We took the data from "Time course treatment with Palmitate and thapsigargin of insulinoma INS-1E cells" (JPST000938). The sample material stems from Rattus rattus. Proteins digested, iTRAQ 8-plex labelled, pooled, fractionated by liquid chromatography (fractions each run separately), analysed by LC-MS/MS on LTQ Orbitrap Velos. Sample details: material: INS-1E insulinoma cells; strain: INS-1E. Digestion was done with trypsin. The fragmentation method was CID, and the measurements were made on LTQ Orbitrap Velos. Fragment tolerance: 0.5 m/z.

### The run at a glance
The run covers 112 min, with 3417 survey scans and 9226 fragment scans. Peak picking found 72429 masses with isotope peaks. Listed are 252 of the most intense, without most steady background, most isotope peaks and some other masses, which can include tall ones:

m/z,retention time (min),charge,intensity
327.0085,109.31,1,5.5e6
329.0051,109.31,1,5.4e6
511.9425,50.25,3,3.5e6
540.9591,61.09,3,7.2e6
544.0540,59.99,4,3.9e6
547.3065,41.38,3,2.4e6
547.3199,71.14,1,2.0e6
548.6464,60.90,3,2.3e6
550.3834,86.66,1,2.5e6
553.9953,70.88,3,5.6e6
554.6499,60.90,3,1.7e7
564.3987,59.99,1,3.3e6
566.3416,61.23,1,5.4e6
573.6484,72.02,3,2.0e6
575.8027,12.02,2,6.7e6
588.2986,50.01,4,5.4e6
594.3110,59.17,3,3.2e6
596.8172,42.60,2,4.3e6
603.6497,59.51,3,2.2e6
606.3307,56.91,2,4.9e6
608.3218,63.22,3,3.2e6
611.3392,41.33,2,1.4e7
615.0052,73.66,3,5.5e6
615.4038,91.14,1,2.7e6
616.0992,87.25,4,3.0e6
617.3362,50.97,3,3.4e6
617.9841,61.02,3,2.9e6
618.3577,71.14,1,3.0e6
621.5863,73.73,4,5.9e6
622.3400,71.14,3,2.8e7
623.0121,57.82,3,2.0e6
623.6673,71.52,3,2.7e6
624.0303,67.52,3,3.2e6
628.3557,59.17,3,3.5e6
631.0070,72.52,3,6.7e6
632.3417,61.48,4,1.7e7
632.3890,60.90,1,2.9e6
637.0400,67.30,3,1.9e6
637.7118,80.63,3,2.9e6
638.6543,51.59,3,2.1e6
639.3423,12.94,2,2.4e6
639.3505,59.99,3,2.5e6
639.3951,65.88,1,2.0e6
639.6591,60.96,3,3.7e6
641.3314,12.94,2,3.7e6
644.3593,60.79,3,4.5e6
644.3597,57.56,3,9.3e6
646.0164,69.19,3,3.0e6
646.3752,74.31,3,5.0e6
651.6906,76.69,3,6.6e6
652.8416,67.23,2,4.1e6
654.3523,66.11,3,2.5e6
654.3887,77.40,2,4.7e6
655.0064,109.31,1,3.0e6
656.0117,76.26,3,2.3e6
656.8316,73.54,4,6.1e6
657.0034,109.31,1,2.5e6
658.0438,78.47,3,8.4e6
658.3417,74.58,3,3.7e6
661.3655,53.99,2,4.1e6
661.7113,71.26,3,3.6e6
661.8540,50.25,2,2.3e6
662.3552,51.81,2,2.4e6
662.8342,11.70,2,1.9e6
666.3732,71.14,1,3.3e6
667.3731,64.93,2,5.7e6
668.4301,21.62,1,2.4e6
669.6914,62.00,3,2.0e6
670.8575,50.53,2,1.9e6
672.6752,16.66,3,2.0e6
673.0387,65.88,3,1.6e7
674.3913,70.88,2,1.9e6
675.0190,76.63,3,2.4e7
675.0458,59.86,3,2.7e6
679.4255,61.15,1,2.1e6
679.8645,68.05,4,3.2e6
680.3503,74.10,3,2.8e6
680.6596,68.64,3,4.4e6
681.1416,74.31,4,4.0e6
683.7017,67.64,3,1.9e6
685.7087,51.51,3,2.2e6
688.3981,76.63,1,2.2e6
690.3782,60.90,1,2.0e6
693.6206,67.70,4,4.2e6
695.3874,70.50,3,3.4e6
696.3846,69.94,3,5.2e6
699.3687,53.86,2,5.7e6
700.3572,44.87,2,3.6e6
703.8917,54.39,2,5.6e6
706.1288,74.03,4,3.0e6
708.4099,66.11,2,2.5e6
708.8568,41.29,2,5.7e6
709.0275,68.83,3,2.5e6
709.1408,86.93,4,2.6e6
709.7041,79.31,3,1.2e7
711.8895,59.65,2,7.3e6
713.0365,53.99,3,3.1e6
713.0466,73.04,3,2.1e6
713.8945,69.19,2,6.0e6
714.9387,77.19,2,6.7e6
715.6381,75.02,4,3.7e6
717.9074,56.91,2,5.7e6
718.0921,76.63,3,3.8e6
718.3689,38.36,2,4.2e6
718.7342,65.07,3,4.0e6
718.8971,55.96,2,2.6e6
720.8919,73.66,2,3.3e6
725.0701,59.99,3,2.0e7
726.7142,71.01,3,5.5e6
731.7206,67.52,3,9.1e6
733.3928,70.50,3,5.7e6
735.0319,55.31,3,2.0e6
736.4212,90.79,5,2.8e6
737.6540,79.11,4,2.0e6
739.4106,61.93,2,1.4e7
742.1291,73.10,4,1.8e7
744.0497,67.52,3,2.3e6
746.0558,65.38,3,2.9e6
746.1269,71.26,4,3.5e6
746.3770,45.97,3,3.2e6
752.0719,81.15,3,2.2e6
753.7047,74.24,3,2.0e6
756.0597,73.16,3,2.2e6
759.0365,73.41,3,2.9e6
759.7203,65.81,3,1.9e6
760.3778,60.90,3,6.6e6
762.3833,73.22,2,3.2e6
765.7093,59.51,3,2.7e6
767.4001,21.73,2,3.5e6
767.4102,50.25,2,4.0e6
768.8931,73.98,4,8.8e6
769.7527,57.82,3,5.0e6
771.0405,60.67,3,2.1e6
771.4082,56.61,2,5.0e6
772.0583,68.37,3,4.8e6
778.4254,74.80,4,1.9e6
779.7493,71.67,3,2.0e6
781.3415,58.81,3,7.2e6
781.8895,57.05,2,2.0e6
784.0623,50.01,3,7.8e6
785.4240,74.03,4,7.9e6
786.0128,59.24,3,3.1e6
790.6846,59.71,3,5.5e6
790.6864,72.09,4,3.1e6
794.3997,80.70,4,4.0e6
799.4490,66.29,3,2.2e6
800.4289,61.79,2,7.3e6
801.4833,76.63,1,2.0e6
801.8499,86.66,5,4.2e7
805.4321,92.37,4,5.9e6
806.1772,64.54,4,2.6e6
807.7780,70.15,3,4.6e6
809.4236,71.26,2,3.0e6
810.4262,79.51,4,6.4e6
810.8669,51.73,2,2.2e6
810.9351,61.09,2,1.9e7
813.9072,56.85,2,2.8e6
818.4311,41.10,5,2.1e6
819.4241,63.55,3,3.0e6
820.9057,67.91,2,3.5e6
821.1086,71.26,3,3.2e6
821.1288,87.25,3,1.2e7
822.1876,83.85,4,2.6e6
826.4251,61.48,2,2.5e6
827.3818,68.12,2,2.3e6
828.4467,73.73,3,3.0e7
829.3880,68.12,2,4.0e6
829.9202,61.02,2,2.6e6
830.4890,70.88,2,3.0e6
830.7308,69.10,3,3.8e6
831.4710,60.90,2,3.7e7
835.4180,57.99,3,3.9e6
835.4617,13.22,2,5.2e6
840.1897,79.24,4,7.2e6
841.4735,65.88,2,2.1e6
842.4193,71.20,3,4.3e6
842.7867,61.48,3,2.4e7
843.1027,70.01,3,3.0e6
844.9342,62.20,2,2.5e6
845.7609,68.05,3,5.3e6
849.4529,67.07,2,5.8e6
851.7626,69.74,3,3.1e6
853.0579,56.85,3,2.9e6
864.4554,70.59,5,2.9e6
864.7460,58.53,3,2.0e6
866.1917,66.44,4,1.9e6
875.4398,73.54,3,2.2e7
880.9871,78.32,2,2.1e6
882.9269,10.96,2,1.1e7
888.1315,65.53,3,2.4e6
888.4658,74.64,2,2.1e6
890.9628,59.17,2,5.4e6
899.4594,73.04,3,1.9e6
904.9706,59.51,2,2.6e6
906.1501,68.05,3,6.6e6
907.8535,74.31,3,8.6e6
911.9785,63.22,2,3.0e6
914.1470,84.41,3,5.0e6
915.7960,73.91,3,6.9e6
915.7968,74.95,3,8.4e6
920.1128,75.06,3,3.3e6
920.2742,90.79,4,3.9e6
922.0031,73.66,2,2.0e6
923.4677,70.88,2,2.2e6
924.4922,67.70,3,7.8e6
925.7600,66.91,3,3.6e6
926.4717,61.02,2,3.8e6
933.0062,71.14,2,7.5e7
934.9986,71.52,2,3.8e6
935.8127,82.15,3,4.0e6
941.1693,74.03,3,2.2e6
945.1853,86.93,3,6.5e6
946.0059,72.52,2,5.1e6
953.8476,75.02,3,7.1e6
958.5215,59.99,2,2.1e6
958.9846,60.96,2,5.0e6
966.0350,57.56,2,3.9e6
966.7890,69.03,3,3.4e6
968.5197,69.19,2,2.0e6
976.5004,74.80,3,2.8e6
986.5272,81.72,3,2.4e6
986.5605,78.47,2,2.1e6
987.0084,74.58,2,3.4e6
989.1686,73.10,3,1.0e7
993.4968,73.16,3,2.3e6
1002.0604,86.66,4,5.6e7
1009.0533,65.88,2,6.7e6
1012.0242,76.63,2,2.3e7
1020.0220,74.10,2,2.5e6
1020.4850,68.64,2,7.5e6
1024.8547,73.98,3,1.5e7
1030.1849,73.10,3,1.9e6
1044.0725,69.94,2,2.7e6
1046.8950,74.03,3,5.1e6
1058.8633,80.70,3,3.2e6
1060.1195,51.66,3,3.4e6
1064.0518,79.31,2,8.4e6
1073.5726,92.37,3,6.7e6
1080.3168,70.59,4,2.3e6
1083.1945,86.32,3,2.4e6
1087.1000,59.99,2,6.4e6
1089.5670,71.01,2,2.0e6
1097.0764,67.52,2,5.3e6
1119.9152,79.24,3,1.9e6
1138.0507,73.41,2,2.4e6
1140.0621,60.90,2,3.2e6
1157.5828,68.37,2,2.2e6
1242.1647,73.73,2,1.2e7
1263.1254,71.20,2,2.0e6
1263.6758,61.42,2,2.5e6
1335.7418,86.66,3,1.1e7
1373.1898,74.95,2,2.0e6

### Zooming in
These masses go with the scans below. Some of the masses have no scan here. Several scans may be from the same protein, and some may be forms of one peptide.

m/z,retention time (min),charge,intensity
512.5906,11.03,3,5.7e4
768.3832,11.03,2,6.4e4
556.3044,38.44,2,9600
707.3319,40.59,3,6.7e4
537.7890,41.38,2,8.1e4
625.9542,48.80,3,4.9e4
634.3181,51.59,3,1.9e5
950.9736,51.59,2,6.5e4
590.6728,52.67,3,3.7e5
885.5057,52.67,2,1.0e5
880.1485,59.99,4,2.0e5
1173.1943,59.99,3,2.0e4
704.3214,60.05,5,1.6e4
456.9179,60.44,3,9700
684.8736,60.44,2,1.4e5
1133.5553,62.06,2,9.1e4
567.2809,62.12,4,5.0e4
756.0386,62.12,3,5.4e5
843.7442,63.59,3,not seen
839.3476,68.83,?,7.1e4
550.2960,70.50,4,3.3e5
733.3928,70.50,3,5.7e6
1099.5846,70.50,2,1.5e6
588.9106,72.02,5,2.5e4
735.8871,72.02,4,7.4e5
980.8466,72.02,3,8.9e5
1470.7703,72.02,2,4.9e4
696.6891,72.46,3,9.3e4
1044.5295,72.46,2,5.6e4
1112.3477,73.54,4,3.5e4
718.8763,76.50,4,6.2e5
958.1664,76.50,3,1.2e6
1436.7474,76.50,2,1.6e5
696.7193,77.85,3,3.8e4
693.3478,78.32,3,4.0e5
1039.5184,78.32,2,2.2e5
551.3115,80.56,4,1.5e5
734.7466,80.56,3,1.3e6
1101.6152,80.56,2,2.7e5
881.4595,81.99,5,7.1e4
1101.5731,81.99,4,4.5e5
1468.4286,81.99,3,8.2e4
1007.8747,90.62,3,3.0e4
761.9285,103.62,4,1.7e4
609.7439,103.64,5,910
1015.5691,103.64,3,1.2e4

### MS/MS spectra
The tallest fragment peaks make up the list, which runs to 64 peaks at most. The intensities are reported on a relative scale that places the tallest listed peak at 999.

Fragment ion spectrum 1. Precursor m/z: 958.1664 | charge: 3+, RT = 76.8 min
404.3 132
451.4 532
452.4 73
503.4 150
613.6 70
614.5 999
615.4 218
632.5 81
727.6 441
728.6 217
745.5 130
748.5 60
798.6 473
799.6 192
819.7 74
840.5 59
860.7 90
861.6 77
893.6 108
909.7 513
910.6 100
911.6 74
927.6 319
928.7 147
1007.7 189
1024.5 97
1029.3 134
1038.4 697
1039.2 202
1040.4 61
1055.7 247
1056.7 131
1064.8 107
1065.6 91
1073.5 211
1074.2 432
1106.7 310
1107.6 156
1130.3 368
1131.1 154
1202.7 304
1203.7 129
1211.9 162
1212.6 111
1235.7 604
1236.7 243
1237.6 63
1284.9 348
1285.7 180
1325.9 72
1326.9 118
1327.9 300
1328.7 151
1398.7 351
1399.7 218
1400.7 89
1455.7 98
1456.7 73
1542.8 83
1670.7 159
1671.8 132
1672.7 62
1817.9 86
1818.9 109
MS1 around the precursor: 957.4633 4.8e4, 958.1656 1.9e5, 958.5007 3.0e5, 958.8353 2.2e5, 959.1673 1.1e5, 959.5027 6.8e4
Peak identities:
- y1+, 451.4
- y2+, 614.5
- y3+, 727.6
- y4+, 798.6
- y5+, 927.6
- y6+, 1055.7
- y7+, 1202.7
- y11++, 819.7
- b1+, 404.3
- b2+, 503.4
- b3+, 632.5
- b4+, 745.5
- b5+, 860.7
- b6+, 1007.7
- b7+, 1106.7
- b9+, 1398.7
- b11+, 1542.8
- b13+, 1817.9
- b13++, 909.7
- b15++, 1038.4
- b16++, 1073.5
- b17++, 1130.3
- b18++, 1211.9
- b15-H2O++, 1029.3
- y15++ or b16-H2O++, 1064.8
- y1+ 13C, 452.4
- y2+ 13C, 615.4
- y4+ 13C, 799.6
- y5+ 13C, 928.7
- y6+ 13C, 1056.7
- b7+ 13C, 1107.6
- y7+ 13C, 1203.7
- b9+ 13C, 1399.7
- b13+ 13C, 1818.9
Proposed sequence: (+304.21)-VVELDM(+15.99)VEYGSQFQEALYK(+304.21) (confident, 99%)
Protein: Glutaredoxin-2, mitochondrial (Glrx2, Q6AXW1, Rattus norvegicus)

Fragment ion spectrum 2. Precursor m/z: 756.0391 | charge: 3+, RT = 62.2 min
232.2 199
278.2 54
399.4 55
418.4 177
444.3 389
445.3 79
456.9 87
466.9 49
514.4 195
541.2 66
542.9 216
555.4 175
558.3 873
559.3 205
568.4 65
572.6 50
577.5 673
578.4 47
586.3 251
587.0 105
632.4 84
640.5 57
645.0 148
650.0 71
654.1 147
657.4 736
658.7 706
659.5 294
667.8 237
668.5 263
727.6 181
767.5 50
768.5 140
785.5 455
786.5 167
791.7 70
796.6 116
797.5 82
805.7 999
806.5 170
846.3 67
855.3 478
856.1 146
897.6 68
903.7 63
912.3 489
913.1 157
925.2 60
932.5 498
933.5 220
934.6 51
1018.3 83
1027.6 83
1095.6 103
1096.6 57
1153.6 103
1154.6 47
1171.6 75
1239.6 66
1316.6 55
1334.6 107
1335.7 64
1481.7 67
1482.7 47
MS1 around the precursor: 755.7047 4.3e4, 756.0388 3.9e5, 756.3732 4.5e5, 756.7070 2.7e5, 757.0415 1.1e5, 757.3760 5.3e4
Peak identities:
- y2+, 232.2
- y4+, 444.3
- y5+, 558.3
- y6+, 657.4
- y7+, 785.5
- y8+, 932.5
- y8++, 466.9
- y9+, 1095.6
- y11+, 1239.6
- y16++, 925.2
- b1+, 418.4
- b2+, 555.4
- b2++, 278.2
- b3+, 668.5
- b4++, 399.4
- b5++, 456.9
- b6+, 1027.6
- b6++, 514.4
- b7++, 542.9
- b8+, 1171.6
- b8++, 586.3
- b9+, 1334.6
- b9++, 667.8
- b10+, 1481.7
- b11++, 805.7
- b12++, 855.3
- b13++, 912.3
- b15++, 1018.3
- y5-NH3+, 541.2
- y7-H2O+, 767.5
- y7-NH3+, 768.5
- b8-H2O+, 1153.6
- b8-H2O++, 577.5
- b11-H2O++, 796.6
- a3+, 640.5
- y4+ 13C, 445.3
- y5+ 13C, 559.3
- y7+ 13C, 786.5
- y8+ 13C, 933.5
- y9+ 13C, 1096.6
- b8-H2O+ 13C, 1154.6
- b9+ 13C, 1335.7
- b10+ 13C, 1482.7
Proposed sequence: (+304.21)-IHIEDDGSYFQVNPDGR (confident, 99%)
Protein: Cytosolic iron-sulfur assembly component 3 (Ciao3, Q5BK18, Rattus norvegicus)

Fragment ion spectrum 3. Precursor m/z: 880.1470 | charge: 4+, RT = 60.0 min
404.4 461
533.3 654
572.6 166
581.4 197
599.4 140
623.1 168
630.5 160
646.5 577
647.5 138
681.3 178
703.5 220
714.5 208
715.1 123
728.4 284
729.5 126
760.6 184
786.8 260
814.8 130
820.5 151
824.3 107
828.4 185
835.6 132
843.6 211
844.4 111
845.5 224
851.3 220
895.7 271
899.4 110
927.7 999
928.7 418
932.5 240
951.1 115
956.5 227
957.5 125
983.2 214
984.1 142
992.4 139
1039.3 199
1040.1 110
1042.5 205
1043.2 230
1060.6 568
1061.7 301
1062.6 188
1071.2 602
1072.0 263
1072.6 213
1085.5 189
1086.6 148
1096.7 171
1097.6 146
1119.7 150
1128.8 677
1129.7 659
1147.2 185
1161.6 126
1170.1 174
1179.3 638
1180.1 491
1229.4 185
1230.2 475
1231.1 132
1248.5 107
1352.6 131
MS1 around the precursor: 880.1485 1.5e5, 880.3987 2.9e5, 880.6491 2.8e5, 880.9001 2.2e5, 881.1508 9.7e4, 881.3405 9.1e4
Peak identities:
- y4+, 599.4
- y5+, 728.4
- y7+, 956.5
- y8+, 1085.5
- y9+, 1248.5
- y12++, 835.6
- y14++, 927.7
- y16++, 1042.5
- y17++, 1071.2
- y18++, 1128.8
- y19++, 1179.3
- y20++, 1229.4
- b1+, 404.4
- b2+, 533.3
- b3+, 646.5
- b4+, 703.5
- b5+, 760.6
- b7+, 932.5
- b8+, 1060.6
- b9+, 1161.6
- y4-H2O+ or b9++, 581.4
- b3+ 13C, 647.5
- y5+ 13C, 729.5
- y7+ 13C, 957.5
- b8+ 13C, 1061.7
- y8+ 13C, 1086.6
Proposed sequence: (+304.21)-VEIGGDGQTTDGTEPSHM(+15.99)HYELDENYFR (confident, 99%)
Protein: Galactocerebrosidase (Galc, G3V6H1, Rattus norvegicus)

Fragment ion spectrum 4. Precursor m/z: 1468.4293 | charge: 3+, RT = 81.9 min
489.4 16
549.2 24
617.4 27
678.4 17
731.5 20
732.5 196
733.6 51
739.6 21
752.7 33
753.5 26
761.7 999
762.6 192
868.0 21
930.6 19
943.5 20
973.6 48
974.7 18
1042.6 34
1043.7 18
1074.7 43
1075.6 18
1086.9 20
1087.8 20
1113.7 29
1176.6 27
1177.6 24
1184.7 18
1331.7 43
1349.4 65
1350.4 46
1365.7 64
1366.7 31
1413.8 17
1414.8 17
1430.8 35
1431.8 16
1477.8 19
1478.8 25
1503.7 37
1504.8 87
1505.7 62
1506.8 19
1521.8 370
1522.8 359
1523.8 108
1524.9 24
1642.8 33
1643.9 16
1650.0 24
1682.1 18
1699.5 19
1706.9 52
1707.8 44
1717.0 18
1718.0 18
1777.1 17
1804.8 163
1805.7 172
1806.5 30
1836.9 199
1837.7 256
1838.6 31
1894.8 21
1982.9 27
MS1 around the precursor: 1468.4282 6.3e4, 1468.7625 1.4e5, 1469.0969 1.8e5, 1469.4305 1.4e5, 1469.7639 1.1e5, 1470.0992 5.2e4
Peak identities:
- y4+, 549.2
- y13+, 1521.8
- y13++, 761.7
- y25++, 1349.4
- y34++, 1836.9
- b3+, 617.4
- b4+, 732.5
- b6+, 943.5
- b8+, 1113.7
- b9+, 1184.7
- b10+, 1331.7
- b11+, 1478.8
- b13+, 1706.9
- y13-H2O+, 1503.7
- y13-NH3+, 1504.8
- b4+ 13C, 733.6
- y13-NH3+ 13C, 1505.7
- y13+ 13C, 1522.8
- b13+ 13C, 1707.8
Proposed sequence: (+304.21)-ALQDPNVAAFM(+15.99)VEPIQGEAGVIVPDPGYLTGVRELC(+57.02)TR (fairly confident, 90%)
Protein: Ornithine aminotransferase, mitochondrial (Oat, P04182, Rattus norvegicus)

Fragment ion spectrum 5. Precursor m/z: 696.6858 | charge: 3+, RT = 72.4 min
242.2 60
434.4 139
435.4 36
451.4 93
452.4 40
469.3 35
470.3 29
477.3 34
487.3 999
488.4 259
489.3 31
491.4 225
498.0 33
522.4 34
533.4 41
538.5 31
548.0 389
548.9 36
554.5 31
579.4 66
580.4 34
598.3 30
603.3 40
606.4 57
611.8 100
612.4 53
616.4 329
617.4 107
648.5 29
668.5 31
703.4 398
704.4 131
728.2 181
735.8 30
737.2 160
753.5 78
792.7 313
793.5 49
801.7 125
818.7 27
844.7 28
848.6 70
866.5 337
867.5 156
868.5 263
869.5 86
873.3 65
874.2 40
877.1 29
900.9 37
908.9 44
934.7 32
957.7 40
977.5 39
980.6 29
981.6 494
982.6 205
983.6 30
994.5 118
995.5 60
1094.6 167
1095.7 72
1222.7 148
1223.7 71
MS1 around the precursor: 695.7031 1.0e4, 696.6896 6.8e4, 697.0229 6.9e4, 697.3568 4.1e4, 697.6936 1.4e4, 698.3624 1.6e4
Peak identities:
- y4+, 487.3
- y5+, 616.4
- y6+, 703.4
- y7+, 866.5
- y8+, 994.5
- y8++, 498.0
- y9++, 554.5
- y11++, 668.5
- b1+, 434.4
- b3+, 606.4
- b4+, 753.5
- b5+, 868.5
- b6+, 981.6
- b6++, 491.4
- b7+, 1094.6
- b7++, 548.0
- b8+, 1222.7
- b8++, 611.8
- b10++, 737.2
- b11++, 801.7
- y4-H2O+, 469.3
- y5-H2O+, 598.3
- y8-NH3+, 977.5
- b10-H2O++, 728.2
- b11-H2O++, 792.7
- b1+ 13C, 435.4
- y4+ 13C, 488.4
- y5+ 13C, 617.4
- y6+ 13C, 704.4
- y7+ 13C, 867.5
- b5+ 13C, 869.5
- b6+ 13C, 982.6
- y8+ 13C, 995.5
- b7+ 13C, 1095.7
- b8+ 13C, 1223.7
Proposed sequence: (+304.21)-ETAFDILQYSEPQSR (confident, 99%)
Protein: Lactosylceramide alpha-2,3-sialyltransferase (St3gal5, Q68G12, Rattus norvegicus)

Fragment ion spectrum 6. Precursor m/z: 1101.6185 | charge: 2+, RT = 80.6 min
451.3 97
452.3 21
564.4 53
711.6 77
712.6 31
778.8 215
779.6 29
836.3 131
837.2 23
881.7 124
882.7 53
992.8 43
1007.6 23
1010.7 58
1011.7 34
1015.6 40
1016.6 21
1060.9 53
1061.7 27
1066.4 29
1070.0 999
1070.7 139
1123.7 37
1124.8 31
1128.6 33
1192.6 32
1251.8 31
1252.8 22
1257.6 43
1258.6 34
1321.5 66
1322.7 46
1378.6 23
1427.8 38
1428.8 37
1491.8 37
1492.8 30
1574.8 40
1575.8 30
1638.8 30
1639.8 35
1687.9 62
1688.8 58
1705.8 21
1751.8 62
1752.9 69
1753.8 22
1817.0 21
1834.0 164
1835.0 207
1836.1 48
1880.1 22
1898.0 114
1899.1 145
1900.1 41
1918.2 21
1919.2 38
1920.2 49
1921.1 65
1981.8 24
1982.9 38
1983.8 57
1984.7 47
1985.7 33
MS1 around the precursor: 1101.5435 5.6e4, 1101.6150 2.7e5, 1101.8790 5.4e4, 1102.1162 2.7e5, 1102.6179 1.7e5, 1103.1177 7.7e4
Peak identities:
- y1+, 451.3
- y2+, 564.4
- y3+, 711.6
- y5+, 881.7
- y6+, 1010.7
- y7+, 1123.7
- y8++, 778.8
- y9++, 836.3
- y11+, 1899.1
- b7+, 1192.6
- b8+, 1321.5
- b9+, 1378.6
- b10+, 1491.8
- b11+, 1638.8
- b12+, 1751.8
- y6-H2O+, 992.8
- y1+ 13C, 452.3
- y3+ 13C, 712.6
- y5+ 13C, 882.7
- y6+ 13C, 1011.7
- y7+ 13C, 1124.8
- b8+ 13C, 1322.7
- b10+ 13C, 1492.8
- b11+ 13C, 1639.8
- b12+ 13C, 1752.9
- y11+ 13C, 1900.1
Proposed sequence: (+42.01)-M(+15.99)NIDDK(+304.21)LEGLFLK(+304.21) (confident, 99%)
Protein: Zinc finger protein 148 (Znf148, Q62806, Rattus norvegicus)

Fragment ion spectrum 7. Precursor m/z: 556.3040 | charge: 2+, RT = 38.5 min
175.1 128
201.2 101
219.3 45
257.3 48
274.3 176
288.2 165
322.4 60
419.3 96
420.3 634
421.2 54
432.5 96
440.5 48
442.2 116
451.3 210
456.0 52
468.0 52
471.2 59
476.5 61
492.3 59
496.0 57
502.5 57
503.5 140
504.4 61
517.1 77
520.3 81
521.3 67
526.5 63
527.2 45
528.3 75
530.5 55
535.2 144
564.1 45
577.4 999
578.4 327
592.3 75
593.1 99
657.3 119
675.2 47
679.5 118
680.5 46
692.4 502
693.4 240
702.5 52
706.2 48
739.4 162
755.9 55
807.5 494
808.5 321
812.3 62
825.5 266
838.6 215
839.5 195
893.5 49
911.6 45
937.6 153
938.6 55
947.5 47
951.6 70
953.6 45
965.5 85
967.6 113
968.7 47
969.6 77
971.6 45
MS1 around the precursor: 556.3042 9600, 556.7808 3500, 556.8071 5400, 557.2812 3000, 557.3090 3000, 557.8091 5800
Peak identities:
- y1+, 175.1
- y2+, 274.3
- y4+, 520.3
- y5+, 577.4
- y6+, 692.4
- b1+, 420.3
- b2+, 535.2
- b3+, 592.3
- b4+, 739.4
- b5+, 838.6
- b6+, 937.6
- b1+ 13C, 421.2
- y5+ 13C, 578.4
- y6+ 13C, 693.4
- b6+ 13C, 938.6
Proposed sequence: (+304.21)-DDGFVVR (confident, 99%)
Protein: RCR-type E3 ubiquitin transferase (Mycbp2, A0A8I6A2N3, Rattus norvegicus)

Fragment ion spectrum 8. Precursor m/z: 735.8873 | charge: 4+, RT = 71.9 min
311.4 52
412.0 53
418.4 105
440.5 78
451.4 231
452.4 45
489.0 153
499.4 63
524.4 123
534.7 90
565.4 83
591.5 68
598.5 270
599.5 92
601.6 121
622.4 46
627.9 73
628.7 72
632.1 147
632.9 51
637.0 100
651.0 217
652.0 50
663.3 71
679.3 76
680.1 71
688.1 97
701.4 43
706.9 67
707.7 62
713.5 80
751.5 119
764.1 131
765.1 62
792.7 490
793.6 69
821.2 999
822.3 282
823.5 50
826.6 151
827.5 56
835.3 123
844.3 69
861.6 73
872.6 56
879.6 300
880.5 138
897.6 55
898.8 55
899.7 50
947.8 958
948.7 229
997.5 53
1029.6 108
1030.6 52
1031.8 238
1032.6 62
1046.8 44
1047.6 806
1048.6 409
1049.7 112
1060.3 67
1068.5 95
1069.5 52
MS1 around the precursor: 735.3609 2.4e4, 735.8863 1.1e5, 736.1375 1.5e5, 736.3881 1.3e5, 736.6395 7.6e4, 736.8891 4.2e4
Peak identities:
- y1+, 451.4
- y2+, 598.5
- y3+, 713.5
- y4+, 826.6
- y5+, 897.6
- y10++, 627.9
- y12++, 706.9
- y14++, 764.1
- y15++, 792.7
- y16++, 821.2
- y19++, 947.8
- y21++, 1031.8
- y22++, 1060.3
- b1+, 418.4
- b2+, 565.4
- b3+, 622.4
- b4+, 751.5
- b6+, 879.6
- b7++, 489.0
- b8+, 1047.6
- b8++, 524.4
- b10++, 601.6
- b11++, 651.0
- b18++, 872.6
- b8-H2O+, 1029.6
- y1+ 13C, 452.4
- y2+ 13C, 599.5
- y4+ 13C, 827.5
- b8-H2O+ 13C, 1030.6
- b8+ 13C, 1048.6
Proposed sequence: (+304.21)-LFGEAGPAPGVGGGGSAGGGDAALDFK(+304.21) (confident, 99%)
Protein: K Homology domain-containing protein (Ankhd1, A0ABK0LAD1, Rattus norvegicus)

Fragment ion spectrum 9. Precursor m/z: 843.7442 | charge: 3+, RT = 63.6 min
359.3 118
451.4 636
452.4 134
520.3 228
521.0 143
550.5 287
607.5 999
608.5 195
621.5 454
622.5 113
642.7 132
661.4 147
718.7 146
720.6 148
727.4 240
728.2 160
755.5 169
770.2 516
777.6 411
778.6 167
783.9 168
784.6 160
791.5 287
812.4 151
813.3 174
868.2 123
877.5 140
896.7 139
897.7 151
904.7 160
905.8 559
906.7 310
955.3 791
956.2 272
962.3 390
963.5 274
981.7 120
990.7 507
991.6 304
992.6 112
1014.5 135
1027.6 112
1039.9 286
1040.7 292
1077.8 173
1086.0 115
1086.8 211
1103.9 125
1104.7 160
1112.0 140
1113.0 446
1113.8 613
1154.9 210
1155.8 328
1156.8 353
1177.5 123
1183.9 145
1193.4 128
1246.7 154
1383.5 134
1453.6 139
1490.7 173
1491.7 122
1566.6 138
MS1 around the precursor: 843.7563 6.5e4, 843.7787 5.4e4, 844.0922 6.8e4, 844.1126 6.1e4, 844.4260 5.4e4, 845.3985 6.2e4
Peak identities:
- y3+, 359.3
- y7+, 791.5
- y10+, 1104.7
- b11++, 770.2
- b12++, 813.3
- b17++, 1086.0
- b6+ or b16-H2O++, 1027.6
Proposed sequence: (+304.21)-SFM(+15.99)PEDGQVNISIGEM(+15.99)VPSR (fairly confident, 90%)
Protein: Leucine zipper like post translational regulator 1 (Lztr1, A0ABZ3NNP9, Rattus norvegicus)

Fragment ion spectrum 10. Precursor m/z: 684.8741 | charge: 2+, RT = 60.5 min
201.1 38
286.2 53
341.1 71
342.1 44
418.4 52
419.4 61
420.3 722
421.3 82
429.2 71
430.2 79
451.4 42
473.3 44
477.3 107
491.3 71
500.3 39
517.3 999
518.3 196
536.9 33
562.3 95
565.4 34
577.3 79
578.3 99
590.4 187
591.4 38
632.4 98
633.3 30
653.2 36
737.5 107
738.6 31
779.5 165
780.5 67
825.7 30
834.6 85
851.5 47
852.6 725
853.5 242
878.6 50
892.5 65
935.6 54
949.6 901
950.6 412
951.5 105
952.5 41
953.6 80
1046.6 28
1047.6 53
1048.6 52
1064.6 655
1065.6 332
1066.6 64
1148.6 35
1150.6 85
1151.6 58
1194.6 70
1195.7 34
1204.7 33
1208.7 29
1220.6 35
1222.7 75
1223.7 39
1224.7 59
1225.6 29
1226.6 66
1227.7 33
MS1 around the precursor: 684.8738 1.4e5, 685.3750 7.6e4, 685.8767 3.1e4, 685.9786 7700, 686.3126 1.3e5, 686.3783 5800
Peak identities:
- y4+, 517.3
- y5+, 632.4
- y6+, 779.5
- y7+, 892.5
- y8+, 949.6
- b1+, 420.3
- b2+, 477.3
- b3+, 590.4
- b4+, 737.5
- b5+, 852.6
- b6+, 953.6
- b7+, 1066.6
- b8+, 1194.6
- y2-NH3+, 286.2
- y4-NH3+, 500.3
- b5-H2O+, 834.6
- b6-H2O+, 935.6
- a3+, 562.3
- b1+ 13C, 421.3
- y4+ 13C, 518.3
- b3+ 13C, 591.4
- y5+ 13C, 633.3
- b4+ 13C, 738.6
- y6+ 13C, 780.5
- b5+ 13C, 853.5
- y8+ 13C, 950.6
- b8+ 13C, 1195.7
Proposed sequence: (+304.21)-DGLFDTIQR (confident, 99%)
Protein: ubiquitinyl hydrolase 1 (Usp9x, A0A0G2K2C7, Rattus norvegicus)

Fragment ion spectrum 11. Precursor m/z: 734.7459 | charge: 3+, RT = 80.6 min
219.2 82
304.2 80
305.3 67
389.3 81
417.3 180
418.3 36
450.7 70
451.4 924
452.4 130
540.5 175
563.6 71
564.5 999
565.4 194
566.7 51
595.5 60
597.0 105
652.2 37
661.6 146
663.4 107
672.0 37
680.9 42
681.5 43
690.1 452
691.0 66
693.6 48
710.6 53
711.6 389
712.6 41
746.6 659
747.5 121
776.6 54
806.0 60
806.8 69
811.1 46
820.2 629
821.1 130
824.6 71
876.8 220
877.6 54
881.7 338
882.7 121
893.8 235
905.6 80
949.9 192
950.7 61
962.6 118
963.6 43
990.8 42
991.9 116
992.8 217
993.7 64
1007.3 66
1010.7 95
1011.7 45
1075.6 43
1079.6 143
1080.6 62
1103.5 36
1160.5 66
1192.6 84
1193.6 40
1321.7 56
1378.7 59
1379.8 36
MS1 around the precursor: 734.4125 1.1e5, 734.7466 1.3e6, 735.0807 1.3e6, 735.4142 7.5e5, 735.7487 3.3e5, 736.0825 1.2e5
The same neutral mass as scan 6, at another charge and at about the same time. The peaks in common include that scan's b7+, b8+, b9+, y1+, y2+, y3+, y5+ and y6+.
Peak identities:
- y1+, 451.4
- y2+, 564.5
- y3+, 711.6
- y4+, 824.6
- y5+, 881.7
- y6+, 1010.7
- y10++, 893.8
- y12++, 1007.3
- b2+, 304.2
- b3+, 417.3
- b6+, 1079.6
- b6++, 540.5
- b7+, 1192.6
- b7++, 597.0
- b8+, 1321.7
- b8++, 661.6
- b9+, 1378.7
- b9++, 690.1
- b10++, 746.6
- b11++, 820.2
- b12++, 876.8
- y3-H2O+, 693.6
- b11-H2O++, 811.1
- a3+, 389.3
- b3+ 13C, 418.3
- y1+ 13C, 452.4
- y2+ 13C, 565.4
- y3+ 13C, 712.6
- y5+ 13C, 882.7
- y6+ 13C, 1011.7
- b6+ 13C, 1080.6
- b7+ 13C, 1193.6
- b9+ 13C, 1379.8
Proposed sequence: (+42.01)-M(+15.99)NIDDK(+304.21)LEGLFLK(+304.21) (confident, 99%)
Protein: Zinc finger protein 148 (Znf148, Q62806, Rattus norvegicus)

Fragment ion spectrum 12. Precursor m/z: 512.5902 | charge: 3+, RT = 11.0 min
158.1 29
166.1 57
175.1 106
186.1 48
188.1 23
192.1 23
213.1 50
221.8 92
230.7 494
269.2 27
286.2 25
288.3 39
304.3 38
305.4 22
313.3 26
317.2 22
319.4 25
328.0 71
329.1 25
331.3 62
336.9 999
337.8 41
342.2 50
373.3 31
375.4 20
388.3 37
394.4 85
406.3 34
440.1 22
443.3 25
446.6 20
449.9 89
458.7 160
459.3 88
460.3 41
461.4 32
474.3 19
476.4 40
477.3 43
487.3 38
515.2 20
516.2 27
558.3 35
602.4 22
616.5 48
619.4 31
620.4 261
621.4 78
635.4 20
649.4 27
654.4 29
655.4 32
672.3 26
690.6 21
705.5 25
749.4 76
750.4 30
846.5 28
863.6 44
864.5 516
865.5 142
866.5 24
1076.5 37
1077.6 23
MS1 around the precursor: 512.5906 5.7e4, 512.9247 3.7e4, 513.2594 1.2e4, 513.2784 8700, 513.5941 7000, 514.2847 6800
Peak identities:
- y1+, 175.1
- y2+, 331.3
- y3++, 230.7
- y5++, 336.9
- y6++, 394.4
- y7++, 458.7
- b1+, 406.3
- b3+, 620.4
- b4+, 749.4
- b5+, 864.5
- b7+, 1076.5
- y1-NH3+, 158.1
- y2-H2O+, 313.3
- y3-NH3+, 443.3
- y3-H2O++, 221.8
- y4-NH3+, 558.3
- y5-H2O+, 654.4
- y5-NH3+, 655.4
- y7-H2O++, 449.9
- b2-H2O+, 487.3
- b3-H2O+, 602.4
- b5-H2O+, 846.5
- a2+, 477.3
- b3+ 13C, 621.4
- b4+ 13C, 750.4
- b5+ 13C, 865.5
- b7+ 13C, 1077.6
Proposed sequence: (+304.21)-TVDEDPDERR (confident, 99%)
Protein: Cyclic AMP-dependent transcription factor ATF-7 (Atf7, A0A8I5ZZM2, Rattus norvegicus)

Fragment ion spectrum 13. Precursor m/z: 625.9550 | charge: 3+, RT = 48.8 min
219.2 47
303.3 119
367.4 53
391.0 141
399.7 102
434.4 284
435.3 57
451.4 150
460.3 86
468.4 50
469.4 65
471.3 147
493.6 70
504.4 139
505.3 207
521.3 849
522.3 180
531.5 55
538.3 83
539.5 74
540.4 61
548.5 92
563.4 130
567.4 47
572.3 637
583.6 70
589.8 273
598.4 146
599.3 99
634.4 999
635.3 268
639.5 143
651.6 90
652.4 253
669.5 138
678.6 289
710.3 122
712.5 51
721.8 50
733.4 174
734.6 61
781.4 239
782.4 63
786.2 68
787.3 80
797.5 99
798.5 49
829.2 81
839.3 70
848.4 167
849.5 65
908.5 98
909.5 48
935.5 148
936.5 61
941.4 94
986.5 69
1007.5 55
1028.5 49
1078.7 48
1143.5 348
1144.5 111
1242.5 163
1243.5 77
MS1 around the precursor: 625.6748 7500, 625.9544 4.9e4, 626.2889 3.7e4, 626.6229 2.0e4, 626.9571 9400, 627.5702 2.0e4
Peak identities:
- y2+, 303.3
- y3+, 521.3
- y4+, 634.4
- y5+, 733.4
- y5++, 367.4
- y6+, 848.4
- y7+, 935.5
- y7++, 468.4
- y8++, 548.5
- y11++, 721.8
- b1+, 434.4
- b2+, 505.3
- b3+, 652.4
- b4+, 781.4
- b5+, 941.4
- b5++, 471.3
- b6+, 1028.5
- b7+, 1143.5
- b7++, 572.3
- b8+, 1242.5
- b9++, 678.6
- b10++, 787.3
- b7-H2O++, 563.4
- b9-H2O++, 669.5
- b1+ 13C, 435.3
- y3+ 13C, 522.3
- y4+ 13C, 635.3
- y5+ 13C, 734.6
- b4+ 13C, 782.4
- y6+ 13C, 849.5
- y7+ 13C, 936.5
- b7+ 13C, 1144.5
- b8+ 13C, 1243.5
Proposed sequence: (+304.21)-EAM(+15.99)EC(+57.02)SDVIW(+31.99)QR (fairly confident, 90%)
Protein: LanC like glutathione S-transferase 2 (Lancl2, A0ABK0LJ32, Rattus norvegicus)

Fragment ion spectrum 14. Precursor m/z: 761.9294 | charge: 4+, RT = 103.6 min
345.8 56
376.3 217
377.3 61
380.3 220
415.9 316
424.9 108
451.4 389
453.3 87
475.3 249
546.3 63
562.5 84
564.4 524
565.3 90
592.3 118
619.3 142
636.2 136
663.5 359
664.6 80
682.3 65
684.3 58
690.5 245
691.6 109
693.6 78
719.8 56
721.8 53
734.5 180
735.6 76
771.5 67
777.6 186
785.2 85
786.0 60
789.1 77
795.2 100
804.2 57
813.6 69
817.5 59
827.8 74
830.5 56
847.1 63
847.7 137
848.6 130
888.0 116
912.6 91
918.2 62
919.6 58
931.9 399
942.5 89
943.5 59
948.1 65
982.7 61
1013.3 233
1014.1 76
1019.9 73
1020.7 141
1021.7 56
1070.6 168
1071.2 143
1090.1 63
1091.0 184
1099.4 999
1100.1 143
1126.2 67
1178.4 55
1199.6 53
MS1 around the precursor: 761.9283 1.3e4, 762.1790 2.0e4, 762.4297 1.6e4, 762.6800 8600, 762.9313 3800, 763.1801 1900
Peak identities:
- y1+, 451.4
- y2+, 564.4
- y3+, 663.5
- y4+, 734.5
- y5+, 847.7
- y7+, 1019.9
- y12++, 795.2
- y14++, 888.0
- y15++, 931.9
- y16++, 1013.3
- y17++, 1070.6
- y18++, 1099.4
- y20++, 1178.4
- b1+, 376.3
- b2+, 475.3
- b3+, 562.5
- b4+, 619.3
- b5+, 690.5
- b6+, 777.6
- b9+, 1020.7
- b12++, 693.6
- b17-H2O++, 948.1
- b1+ 13C, 377.3
- y2+ 13C, 565.3
- y3+ 13C, 664.6
- b5+ 13C, 691.6
- y4+ 13C, 735.6
- b9+ 13C, 1021.7
Proposed sequence: (+304.21)-AVSGASAGDYSDAIETLLTAIAVIK(+304.21) (confident, 99%)
Protein: Cleavage and polyadenylation specificity factor subunit 7 (Cpsf7, Q5XI29, Rattus norvegicus)

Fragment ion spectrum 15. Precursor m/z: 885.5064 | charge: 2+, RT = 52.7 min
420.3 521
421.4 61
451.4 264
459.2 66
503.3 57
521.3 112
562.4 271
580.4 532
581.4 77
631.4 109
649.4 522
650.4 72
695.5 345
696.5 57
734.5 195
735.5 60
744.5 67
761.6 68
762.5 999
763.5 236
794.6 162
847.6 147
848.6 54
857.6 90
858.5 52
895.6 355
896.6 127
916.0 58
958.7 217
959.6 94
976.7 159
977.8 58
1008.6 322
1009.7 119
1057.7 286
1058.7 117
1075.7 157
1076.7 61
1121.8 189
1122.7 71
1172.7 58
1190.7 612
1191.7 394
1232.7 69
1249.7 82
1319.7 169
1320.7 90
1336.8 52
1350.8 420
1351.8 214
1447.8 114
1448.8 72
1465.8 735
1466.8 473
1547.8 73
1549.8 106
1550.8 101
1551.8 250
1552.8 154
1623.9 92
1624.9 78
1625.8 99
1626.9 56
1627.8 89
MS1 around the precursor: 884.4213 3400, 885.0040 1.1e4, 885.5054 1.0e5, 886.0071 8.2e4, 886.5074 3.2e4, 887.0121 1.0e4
Peak identities:
- y1+, 451.4
- y2+, 580.4
- y3+, 695.5
- y4+, 794.6
- y5+, 895.6
- y6+, 1008.6
- y7+, 1121.8
- y8+, 1249.7
- y9+, 1350.8
- b1+, 420.3
- b2+, 521.3
- b3+, 649.4
- b4+, 762.5
- b6+, 976.7
- b7+, 1075.7
- b8+, 1190.7
- b9+, 1319.7
- y2-H2O+, 562.4
- y8-NH3+, 1232.7
- b2-H2O+, 503.3
- b3-H2O+, 631.4
- b4-H2O+, 744.5
- b5-H2O+, 857.6
- b6-H2O+, 958.7
- b7-H2O+, 1057.7
- b8-H2O+, 1172.7
- a4+, 734.5
- a5+, 847.6
- b1+ 13C, 421.4
- y2+ 13C, 581.4
- b3+ 13C, 650.4
- y3+ 13C, 696.5
- b4+ 13C, 763.5
- y5+ 13C, 896.6
- b6+ 13C, 977.8
- y6+ 13C, 1009.7
- b7+ 13C, 1076.7
- y7+ 13C, 1122.7
- b8+ 13C, 1191.7
- b9+ 13C, 1320.7
- y9+ 13C, 1351.8
Proposed sequence: (+304.21)-DTQLITVDEK(+304.21) (confident, 99%)
Protein: NADH dehydrogenase [ubiquinone] iron-sulfur protein 4, mitochondrial (Ndufs4, Q5XIF3, Rattus norvegicus)

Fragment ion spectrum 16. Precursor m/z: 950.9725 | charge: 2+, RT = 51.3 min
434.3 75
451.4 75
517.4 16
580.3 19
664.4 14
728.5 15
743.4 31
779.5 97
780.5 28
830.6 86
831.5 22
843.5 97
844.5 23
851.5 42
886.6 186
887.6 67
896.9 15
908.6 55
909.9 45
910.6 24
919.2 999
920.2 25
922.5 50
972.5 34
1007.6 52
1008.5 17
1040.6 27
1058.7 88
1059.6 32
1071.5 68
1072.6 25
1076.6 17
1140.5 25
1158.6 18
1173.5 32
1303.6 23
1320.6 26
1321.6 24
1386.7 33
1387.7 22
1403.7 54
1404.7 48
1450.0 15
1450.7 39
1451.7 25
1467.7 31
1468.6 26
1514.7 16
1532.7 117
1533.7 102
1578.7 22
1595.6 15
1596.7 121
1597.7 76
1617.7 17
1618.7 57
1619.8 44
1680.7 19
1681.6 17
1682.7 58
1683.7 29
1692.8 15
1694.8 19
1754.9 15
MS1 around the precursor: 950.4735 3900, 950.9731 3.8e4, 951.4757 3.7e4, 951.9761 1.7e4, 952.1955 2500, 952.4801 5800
Peak identities:
- y1+, 451.4
- y3+, 743.4
- y4+, 830.6
- y6+, 1058.7
- y7+, 1173.5
- y8+, 1320.6
- y9+, 1467.7
- b4+, 843.5
- b5+, 972.5
- b6+, 1071.5
- b7+, 1158.6
- b8+, 1321.6
- b9+, 1450.7
- y6-H2O+, 1040.6
- b7-H2O+, 1140.5
- y4+ 13C, 831.5
- b4+ 13C, 844.5
- y6+ 13C, 1059.6
- b6+ 13C, 1072.6
- b9+ 13C, 1451.7
- y9+ 13C, 1468.6
Proposed sequence: (+304.21)-EM(+15.99)FDEVSYEK(+304.21) (confident, 99%)
Protein: Endoplasmic reticulum aminopeptidase 1 (Erap1, Q9JJ22, Rattus norvegicus)

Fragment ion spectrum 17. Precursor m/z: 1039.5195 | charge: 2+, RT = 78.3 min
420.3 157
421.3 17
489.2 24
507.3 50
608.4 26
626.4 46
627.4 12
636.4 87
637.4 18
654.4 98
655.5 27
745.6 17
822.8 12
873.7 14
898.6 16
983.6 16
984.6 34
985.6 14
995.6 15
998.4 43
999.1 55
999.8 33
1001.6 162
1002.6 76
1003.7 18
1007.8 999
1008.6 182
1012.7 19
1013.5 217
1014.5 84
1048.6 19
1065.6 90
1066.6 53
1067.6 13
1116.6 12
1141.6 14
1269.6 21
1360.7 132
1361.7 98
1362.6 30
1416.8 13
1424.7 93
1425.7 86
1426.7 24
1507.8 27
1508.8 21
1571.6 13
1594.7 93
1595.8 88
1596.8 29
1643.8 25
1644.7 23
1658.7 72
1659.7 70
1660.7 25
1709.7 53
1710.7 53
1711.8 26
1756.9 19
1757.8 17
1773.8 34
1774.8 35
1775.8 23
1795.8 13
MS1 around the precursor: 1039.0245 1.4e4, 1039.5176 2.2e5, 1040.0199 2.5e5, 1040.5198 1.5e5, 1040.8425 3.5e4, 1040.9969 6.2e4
Peak identities:
- y8+, 1065.6
- y11+, 1424.7
- y13+, 1658.7
- b1+, 420.3
- b2+, 507.3
- b3+, 654.4
- b6+, 1013.5
- b7+, 1141.6
- b8+, 1269.6
- b9+, 1416.8
- b11+, 1643.8
- b12+, 1756.9
- b2-H2O+, 489.2
- b3-H2O+, 636.4
- a3+, 626.4
- b1+ 13C, 421.3
- b3-H2O+ 13C, 637.4
- b3+ 13C, 655.5
- b6+ 13C, 1014.5
- y8+ 13C, 1066.6
- y11+ 13C, 1425.7
- b11+ 13C, 1644.7
- y13+ 13C, 1659.7
- b12+ 13C, 1757.8
Proposed sequence: (+304.21)-DSFPFDQQFNILM(+15.99)R (confident, 99%)
Protein: Cytoplasmic linker associated protein 1 (Clasp1, F1LNQ9, Rattus norvegicus)

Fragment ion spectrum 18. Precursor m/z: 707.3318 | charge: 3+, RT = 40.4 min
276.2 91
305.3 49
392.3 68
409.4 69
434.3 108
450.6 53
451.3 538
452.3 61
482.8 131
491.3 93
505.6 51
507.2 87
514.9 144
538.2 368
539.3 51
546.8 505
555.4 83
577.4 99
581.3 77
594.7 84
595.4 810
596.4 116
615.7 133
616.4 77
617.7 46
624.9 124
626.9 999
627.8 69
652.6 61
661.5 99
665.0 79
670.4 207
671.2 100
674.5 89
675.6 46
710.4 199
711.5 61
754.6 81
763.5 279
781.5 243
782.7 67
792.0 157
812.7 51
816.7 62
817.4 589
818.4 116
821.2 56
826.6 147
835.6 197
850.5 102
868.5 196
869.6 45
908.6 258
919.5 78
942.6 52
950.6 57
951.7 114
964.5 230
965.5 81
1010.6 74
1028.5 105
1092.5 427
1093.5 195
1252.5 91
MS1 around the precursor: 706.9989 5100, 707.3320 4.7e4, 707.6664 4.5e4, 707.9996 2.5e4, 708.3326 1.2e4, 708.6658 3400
Peak identities:
- y1+, 451.3
- y3+, 595.4
- y4+, 710.4
- y5+, 781.5
- y6+, 868.5
- y7+, 1028.5
- y7++, 514.9
- y9++, 652.6
- b1+, 392.3
- b2+, 507.2
- b4+, 817.4
- b5+, 964.5
- b5++, 482.8
- b6+, 1092.5
- b6++, 546.8
- b7+, 1252.5
- b7++, 626.9
- b11++, 792.0
- b12++, 835.6
- y1-NH3+, 434.3
- y3-H2O+, 577.4
- y6-H2O+, 850.5
- y7-H2O+, 1010.6
- b8-H2O++, 661.5
- b12-H2O++, 826.6
- y2+ or b6-H2O++, 538.2
- b3+ or b8++, 670.4
- b10++ or y5-H2O+, 763.5
- y1+ 13C, 452.3
- y3+ 13C, 596.4
- y4+ 13C, 711.5
- y5+ 13C, 782.7
- b4+ 13C, 818.4
- y6+ 13C, 869.6
- b5+ 13C, 965.5
- b6+ 13C, 1093.5
Proposed sequence: (+304.21)-SDYM(+15.99)FQC(+57.02)SADGSK(+304.21) (confident, 99%)
Protein: Glutathione synthetase (Gss, P46413, Rattus norvegicus)

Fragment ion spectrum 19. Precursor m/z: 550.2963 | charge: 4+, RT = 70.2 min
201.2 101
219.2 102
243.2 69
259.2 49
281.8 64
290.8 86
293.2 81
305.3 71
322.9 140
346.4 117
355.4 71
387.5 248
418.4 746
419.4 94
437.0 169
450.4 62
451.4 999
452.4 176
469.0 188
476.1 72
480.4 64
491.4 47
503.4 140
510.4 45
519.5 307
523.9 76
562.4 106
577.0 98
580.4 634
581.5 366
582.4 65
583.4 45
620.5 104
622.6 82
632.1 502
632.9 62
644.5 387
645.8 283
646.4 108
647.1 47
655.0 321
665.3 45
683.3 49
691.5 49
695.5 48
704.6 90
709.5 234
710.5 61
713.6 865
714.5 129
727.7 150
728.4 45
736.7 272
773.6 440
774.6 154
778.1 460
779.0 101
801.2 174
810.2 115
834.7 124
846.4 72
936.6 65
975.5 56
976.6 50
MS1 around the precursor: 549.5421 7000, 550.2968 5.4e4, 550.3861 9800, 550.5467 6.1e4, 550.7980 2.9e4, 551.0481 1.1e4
Peak identities:
- y1+, 451.4
- y2+, 580.4
- y2++, 290.8
- y3+, 709.5
- y3++, 355.4
- y4++, 437.0
- y5++, 480.4
- y6++, 523.9
- y8++, 632.1
- y9++, 713.6
- y10++, 778.1
- y11++, 834.7
- b1+, 418.4
- b3+, 644.5
- b4+, 773.6
- b4++, 387.5
- b5+, 936.6
- b5++, 469.0
- b6++, 519.5
- b7++, 577.0
- b8++, 620.5
- b11++, 810.2
- y2-H2O+, 562.4
- y3-H2O+, 691.5
- y9-H2O++, 704.6
- b6-H2O++, 510.4
- b9-H2O++, 655.0
- b10-H2O++, 736.7
- a2+, 503.4
- b1+ 13C, 419.4
- y1+ 13C, 452.4
- y3+ 13C, 710.5
- b4+ 13C, 774.6
Proposed sequence: (+304.21)-LLLEYTDSSYEEK(+304.21) (confident, 99%)
Protein: Glutathione S-transferase Mu 7 (Gstm7, P08009, Rattus norvegicus) (or a close relative)

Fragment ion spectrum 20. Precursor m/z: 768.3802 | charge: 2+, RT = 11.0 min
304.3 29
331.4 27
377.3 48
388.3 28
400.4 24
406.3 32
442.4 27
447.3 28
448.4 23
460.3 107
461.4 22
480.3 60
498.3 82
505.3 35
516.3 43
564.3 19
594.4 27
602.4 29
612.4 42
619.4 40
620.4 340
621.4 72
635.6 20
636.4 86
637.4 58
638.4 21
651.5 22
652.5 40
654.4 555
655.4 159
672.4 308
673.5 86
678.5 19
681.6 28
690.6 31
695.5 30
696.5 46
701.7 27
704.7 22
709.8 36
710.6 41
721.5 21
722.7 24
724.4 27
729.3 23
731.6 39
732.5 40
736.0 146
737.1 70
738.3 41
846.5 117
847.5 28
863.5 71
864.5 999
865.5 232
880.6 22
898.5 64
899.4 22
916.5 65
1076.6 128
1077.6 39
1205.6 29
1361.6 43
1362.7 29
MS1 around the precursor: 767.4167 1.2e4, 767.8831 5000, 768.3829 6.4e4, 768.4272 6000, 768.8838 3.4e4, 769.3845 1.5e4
The same neutral mass as scan 12, at another charge and at about the same time. The peaks in common include that scan's b1+, b3+, b5+, b7+ and y2+.
Peak identities:
- y2+, 331.4
- y3+, 460.3
- y5+, 672.4
- y7+, 916.5
- y8++, 516.3
- b1+, 406.3
- b2+, 505.3
- b3+, 620.4
- b5+, 864.5
- b7+, 1076.6
- b8+, 1205.6
- b9+, 1361.6
- y3-H2O+, 442.4
- y5-H2O+, 654.4
- y7-H2O+, 898.5
- b3-H2O+, 602.4
- b5-H2O+, 846.5
- a4+, 721.5
- y3+ 13C, 461.4
- b3+ 13C, 621.4
- y5+ 13C, 673.5
- b5-H2O+ 13C, 847.5
- b5+ 13C, 865.5
- b7+ 13C, 1077.6
- b9+ 13C, 1362.7
Proposed sequence: (+304.21)-TVDEDPDERR (confident, 99%)
Protein: Cyclic AMP-dependent transcription factor ATF-7 (Atf7, A0A8I5ZZM2, Rattus norvegicus)

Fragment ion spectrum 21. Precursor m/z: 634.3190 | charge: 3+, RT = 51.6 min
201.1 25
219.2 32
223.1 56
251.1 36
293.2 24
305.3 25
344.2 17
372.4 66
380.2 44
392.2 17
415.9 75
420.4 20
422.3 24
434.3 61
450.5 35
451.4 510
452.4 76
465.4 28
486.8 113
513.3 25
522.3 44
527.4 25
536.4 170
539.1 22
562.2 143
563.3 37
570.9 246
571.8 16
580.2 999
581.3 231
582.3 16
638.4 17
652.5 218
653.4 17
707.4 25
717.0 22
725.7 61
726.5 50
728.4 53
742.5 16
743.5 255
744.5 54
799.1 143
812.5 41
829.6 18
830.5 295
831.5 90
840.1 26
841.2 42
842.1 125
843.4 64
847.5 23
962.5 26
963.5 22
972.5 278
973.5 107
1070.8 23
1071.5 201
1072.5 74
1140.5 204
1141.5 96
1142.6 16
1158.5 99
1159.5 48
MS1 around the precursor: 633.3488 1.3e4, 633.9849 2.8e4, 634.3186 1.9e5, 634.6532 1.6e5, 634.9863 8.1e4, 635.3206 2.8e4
Same neutral mass as scan 16, in a different charge state and at about the same time. The peaks in common include that scan's b5+, b6+, b7+, y1+, y3+ and y4+.
Peak identities:
- y1+, 451.4
- y3+, 743.5
- y3++, 372.4
- y4+, 830.5
- y4++, 415.9
- y5++, 465.4
- b3+, 728.4
- b5+, 972.5
- b5++, 486.8
- b6+, 1071.5
- b6++, 536.4
- b7+, 1158.5
- y4-H2O+, 812.5
- b7-H2O+, 1140.5
- b7-H2O++, 570.9
- y2+ or b7++, 580.2
- b8-H2O++ or y8-NH3++, 652.5
- y1+ 13C, 452.4
- y3+ 13C, 744.5
- y4+ 13C, 831.5
- b5+ 13C, 973.5
- b6+ 13C, 1072.5
- b7-H2O+ 13C, 1141.5
- b7+ 13C, 1159.5
Proposed sequence: (+304.21)-EM(+15.99)FDEVSYEK(+304.21) (confident, 99%)
Protein: Endoplasmic reticulum aminopeptidase 1 (Erap1, Q9JJ22, Rattus norvegicus)

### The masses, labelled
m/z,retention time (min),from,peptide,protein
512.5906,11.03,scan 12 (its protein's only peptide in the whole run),(+304.21)-TVDEDPDERR,Atf7 (rests on one peptide)
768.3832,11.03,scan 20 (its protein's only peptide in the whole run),(+304.21)-TVDEDPDERR,Atf7 (rests on one peptide)
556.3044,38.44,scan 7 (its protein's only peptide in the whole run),(+304.21)-DDGFVVR,Mycbp2 (rests on one peptide)
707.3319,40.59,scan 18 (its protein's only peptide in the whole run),(+304.21)-SDYM(+15.99)FQC(+57.02)SADGSK(+304.21),Gss (rests on one peptide)
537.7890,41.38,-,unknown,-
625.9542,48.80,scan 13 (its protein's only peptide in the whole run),(+304.21)-EAM(+15.99)EC(+57.02)SDVIW(+31.99)QR,Lancl2 (rests on one peptide)
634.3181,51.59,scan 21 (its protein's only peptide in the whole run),(+304.21)-EM(+15.99)FDEVSYEK(+304.21),Erap1 (rests on one peptide)
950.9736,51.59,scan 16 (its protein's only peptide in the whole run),(+304.21)-EM(+15.99)FDEVSYEK(+304.21),Erap1 (rests on one peptide)
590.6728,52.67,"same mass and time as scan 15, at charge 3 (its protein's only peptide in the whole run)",(+304.21)-DTQLITVDEK(+304.21),Ndufs4 (rests on one peptide)
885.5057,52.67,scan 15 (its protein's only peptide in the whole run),(+304.21)-DTQLITVDEK(+304.21),Ndufs4 (rests on one peptide)
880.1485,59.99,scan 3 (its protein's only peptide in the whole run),(+304.21)-VEIGGDGQTTDGTEPSHM(+15.99)HYELDENYFR,Galc (rests on one peptide)
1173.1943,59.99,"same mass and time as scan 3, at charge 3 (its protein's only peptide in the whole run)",(+304.21)-VEIGGDGQTTDGTEPSHM(+15.99)HYELDENYFR,Galc (rests on one peptide)
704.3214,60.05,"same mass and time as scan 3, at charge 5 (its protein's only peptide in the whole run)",(+304.21)-VEIGGDGQTTDGTEPSHM(+15.99)HYELDENYFR,Galc (rests on one peptide)
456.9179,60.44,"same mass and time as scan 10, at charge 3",(+304.21)-DGLFDTIQR,Usp9x
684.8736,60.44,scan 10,(+304.21)-DGLFDTIQR,Usp9x
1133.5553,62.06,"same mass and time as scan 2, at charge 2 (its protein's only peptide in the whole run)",(+304.21)-IHIEDDGSYFQVNPDGR,Ciao3 (rests on one peptide)
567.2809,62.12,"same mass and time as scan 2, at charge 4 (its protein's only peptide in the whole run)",(+304.21)-IHIEDDGSYFQVNPDGR,Ciao3 (rests on one peptide)
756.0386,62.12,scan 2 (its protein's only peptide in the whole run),(+304.21)-IHIEDDGSYFQVNPDGR,Ciao3 (rests on one peptide)
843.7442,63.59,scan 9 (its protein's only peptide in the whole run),(+304.21)-SFM(+15.99)PEDGQVNISIGEM(+15.99)VPSR,Lztr1 (rests on one peptide)
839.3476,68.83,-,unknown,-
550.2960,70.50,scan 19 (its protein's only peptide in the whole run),(+304.21)-LLLEYTDSSYEEK(+304.21),Gstm7 (or a close relative) (rests on one peptide)
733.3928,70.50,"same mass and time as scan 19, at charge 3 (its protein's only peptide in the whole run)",(+304.21)-LLLEYTDSSYEEK(+304.21),Gstm7 (or a close relative) (rests on one peptide)
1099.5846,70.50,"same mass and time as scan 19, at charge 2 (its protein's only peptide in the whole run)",(+304.21)-LLLEYTDSSYEEK(+304.21),Gstm7 (or a close relative) (rests on one peptide)
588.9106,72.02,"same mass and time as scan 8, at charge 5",(+304.21)-LFGEAGPAPGVGGGGSAGGGDAALDFK(+304.21),Ankhd1
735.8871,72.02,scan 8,(+304.21)-LFGEAGPAPGVGGGGSAGGGDAALDFK(+304.21),Ankhd1
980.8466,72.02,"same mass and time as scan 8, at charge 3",(+304.21)-LFGEAGPAPGVGGGGSAGGGDAALDFK(+304.21),Ankhd1
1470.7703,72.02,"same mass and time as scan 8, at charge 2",(+304.21)-LFGEAGPAPGVGGGGSAGGGDAALDFK(+304.21),Ankhd1
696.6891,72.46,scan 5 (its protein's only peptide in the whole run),(+304.21)-ETAFDILQYSEPQSR,St3gal5 (rests on one peptide)
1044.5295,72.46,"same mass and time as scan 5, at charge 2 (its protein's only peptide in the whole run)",(+304.21)-ETAFDILQYSEPQSR,St3gal5 (rests on one peptide)
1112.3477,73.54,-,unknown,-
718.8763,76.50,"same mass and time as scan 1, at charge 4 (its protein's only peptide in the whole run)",(+304.21)-VVELDM(+15.99)VEYGSQFQEALYK(+304.21),Glrx2 (rests on one peptide)
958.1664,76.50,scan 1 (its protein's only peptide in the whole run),(+304.21)-VVELDM(+15.99)VEYGSQFQEALYK(+304.21),Glrx2 (rests on one peptide)
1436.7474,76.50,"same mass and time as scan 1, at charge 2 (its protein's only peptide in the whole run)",(+304.21)-VVELDM(+15.99)VEYGSQFQEALYK(+304.21),Glrx2 (rests on one peptide)
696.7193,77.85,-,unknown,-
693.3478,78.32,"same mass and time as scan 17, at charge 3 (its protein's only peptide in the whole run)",(+304.21)-DSFPFDQQFNILM(+15.99)R,Clasp1 (rests on one peptide)
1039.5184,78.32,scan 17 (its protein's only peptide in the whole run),(+304.21)-DSFPFDQQFNILM(+15.99)R,Clasp1 (rests on one peptide)
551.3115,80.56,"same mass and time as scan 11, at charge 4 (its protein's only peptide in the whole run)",(+42.01)-M(+15.99)NIDDK(+304.21)LEGLFLK(+304.21),Znf148 (rests on one peptide)
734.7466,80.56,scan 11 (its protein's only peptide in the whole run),(+42.01)-M(+15.99)NIDDK(+304.21)LEGLFLK(+304.21),Znf148 (rests on one peptide)
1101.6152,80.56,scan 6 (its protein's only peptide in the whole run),(+42.01)-M(+15.99)NIDDK(+304.21)LEGLFLK(+304.21),Znf148 (rests on one peptide)
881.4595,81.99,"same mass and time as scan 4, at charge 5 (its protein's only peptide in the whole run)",(+304.21)-ALQDPNVAAFM(+15.99)VEPIQGEAGVIVPDPGYLTGVRELC(+57.02)TR,Oat (rests on one peptide)
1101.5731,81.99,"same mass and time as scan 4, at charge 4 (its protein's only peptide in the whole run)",(+304.21)-ALQDPNVAAFM(+15.99)VEPIQGEAGVIVPDPGYLTGVRELC(+57.02)TR,Oat (rests on one peptide)
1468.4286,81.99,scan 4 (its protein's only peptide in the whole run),(+304.21)-ALQDPNVAAFM(+15.99)VEPIQGEAGVIVPDPGYLTGVRELC(+57.02)TR,Oat (rests on one peptide)
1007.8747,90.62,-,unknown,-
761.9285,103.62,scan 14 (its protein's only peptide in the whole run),(+304.21)-AVSGASAGDYSDAIETLLTAIAVIK(+304.21),Cpsf7 (rests on one peptide)
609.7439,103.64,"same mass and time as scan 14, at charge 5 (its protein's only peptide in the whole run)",(+304.21)-AVSGASAGDYSDAIETLLTAIAVIK(+304.21),Cpsf7 (rests on one peptide)
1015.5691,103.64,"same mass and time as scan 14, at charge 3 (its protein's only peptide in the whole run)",(+304.21)-AVSGASAGDYSDAIETLLTAIAVIK(+304.21),Cpsf7 (rests on one peptide)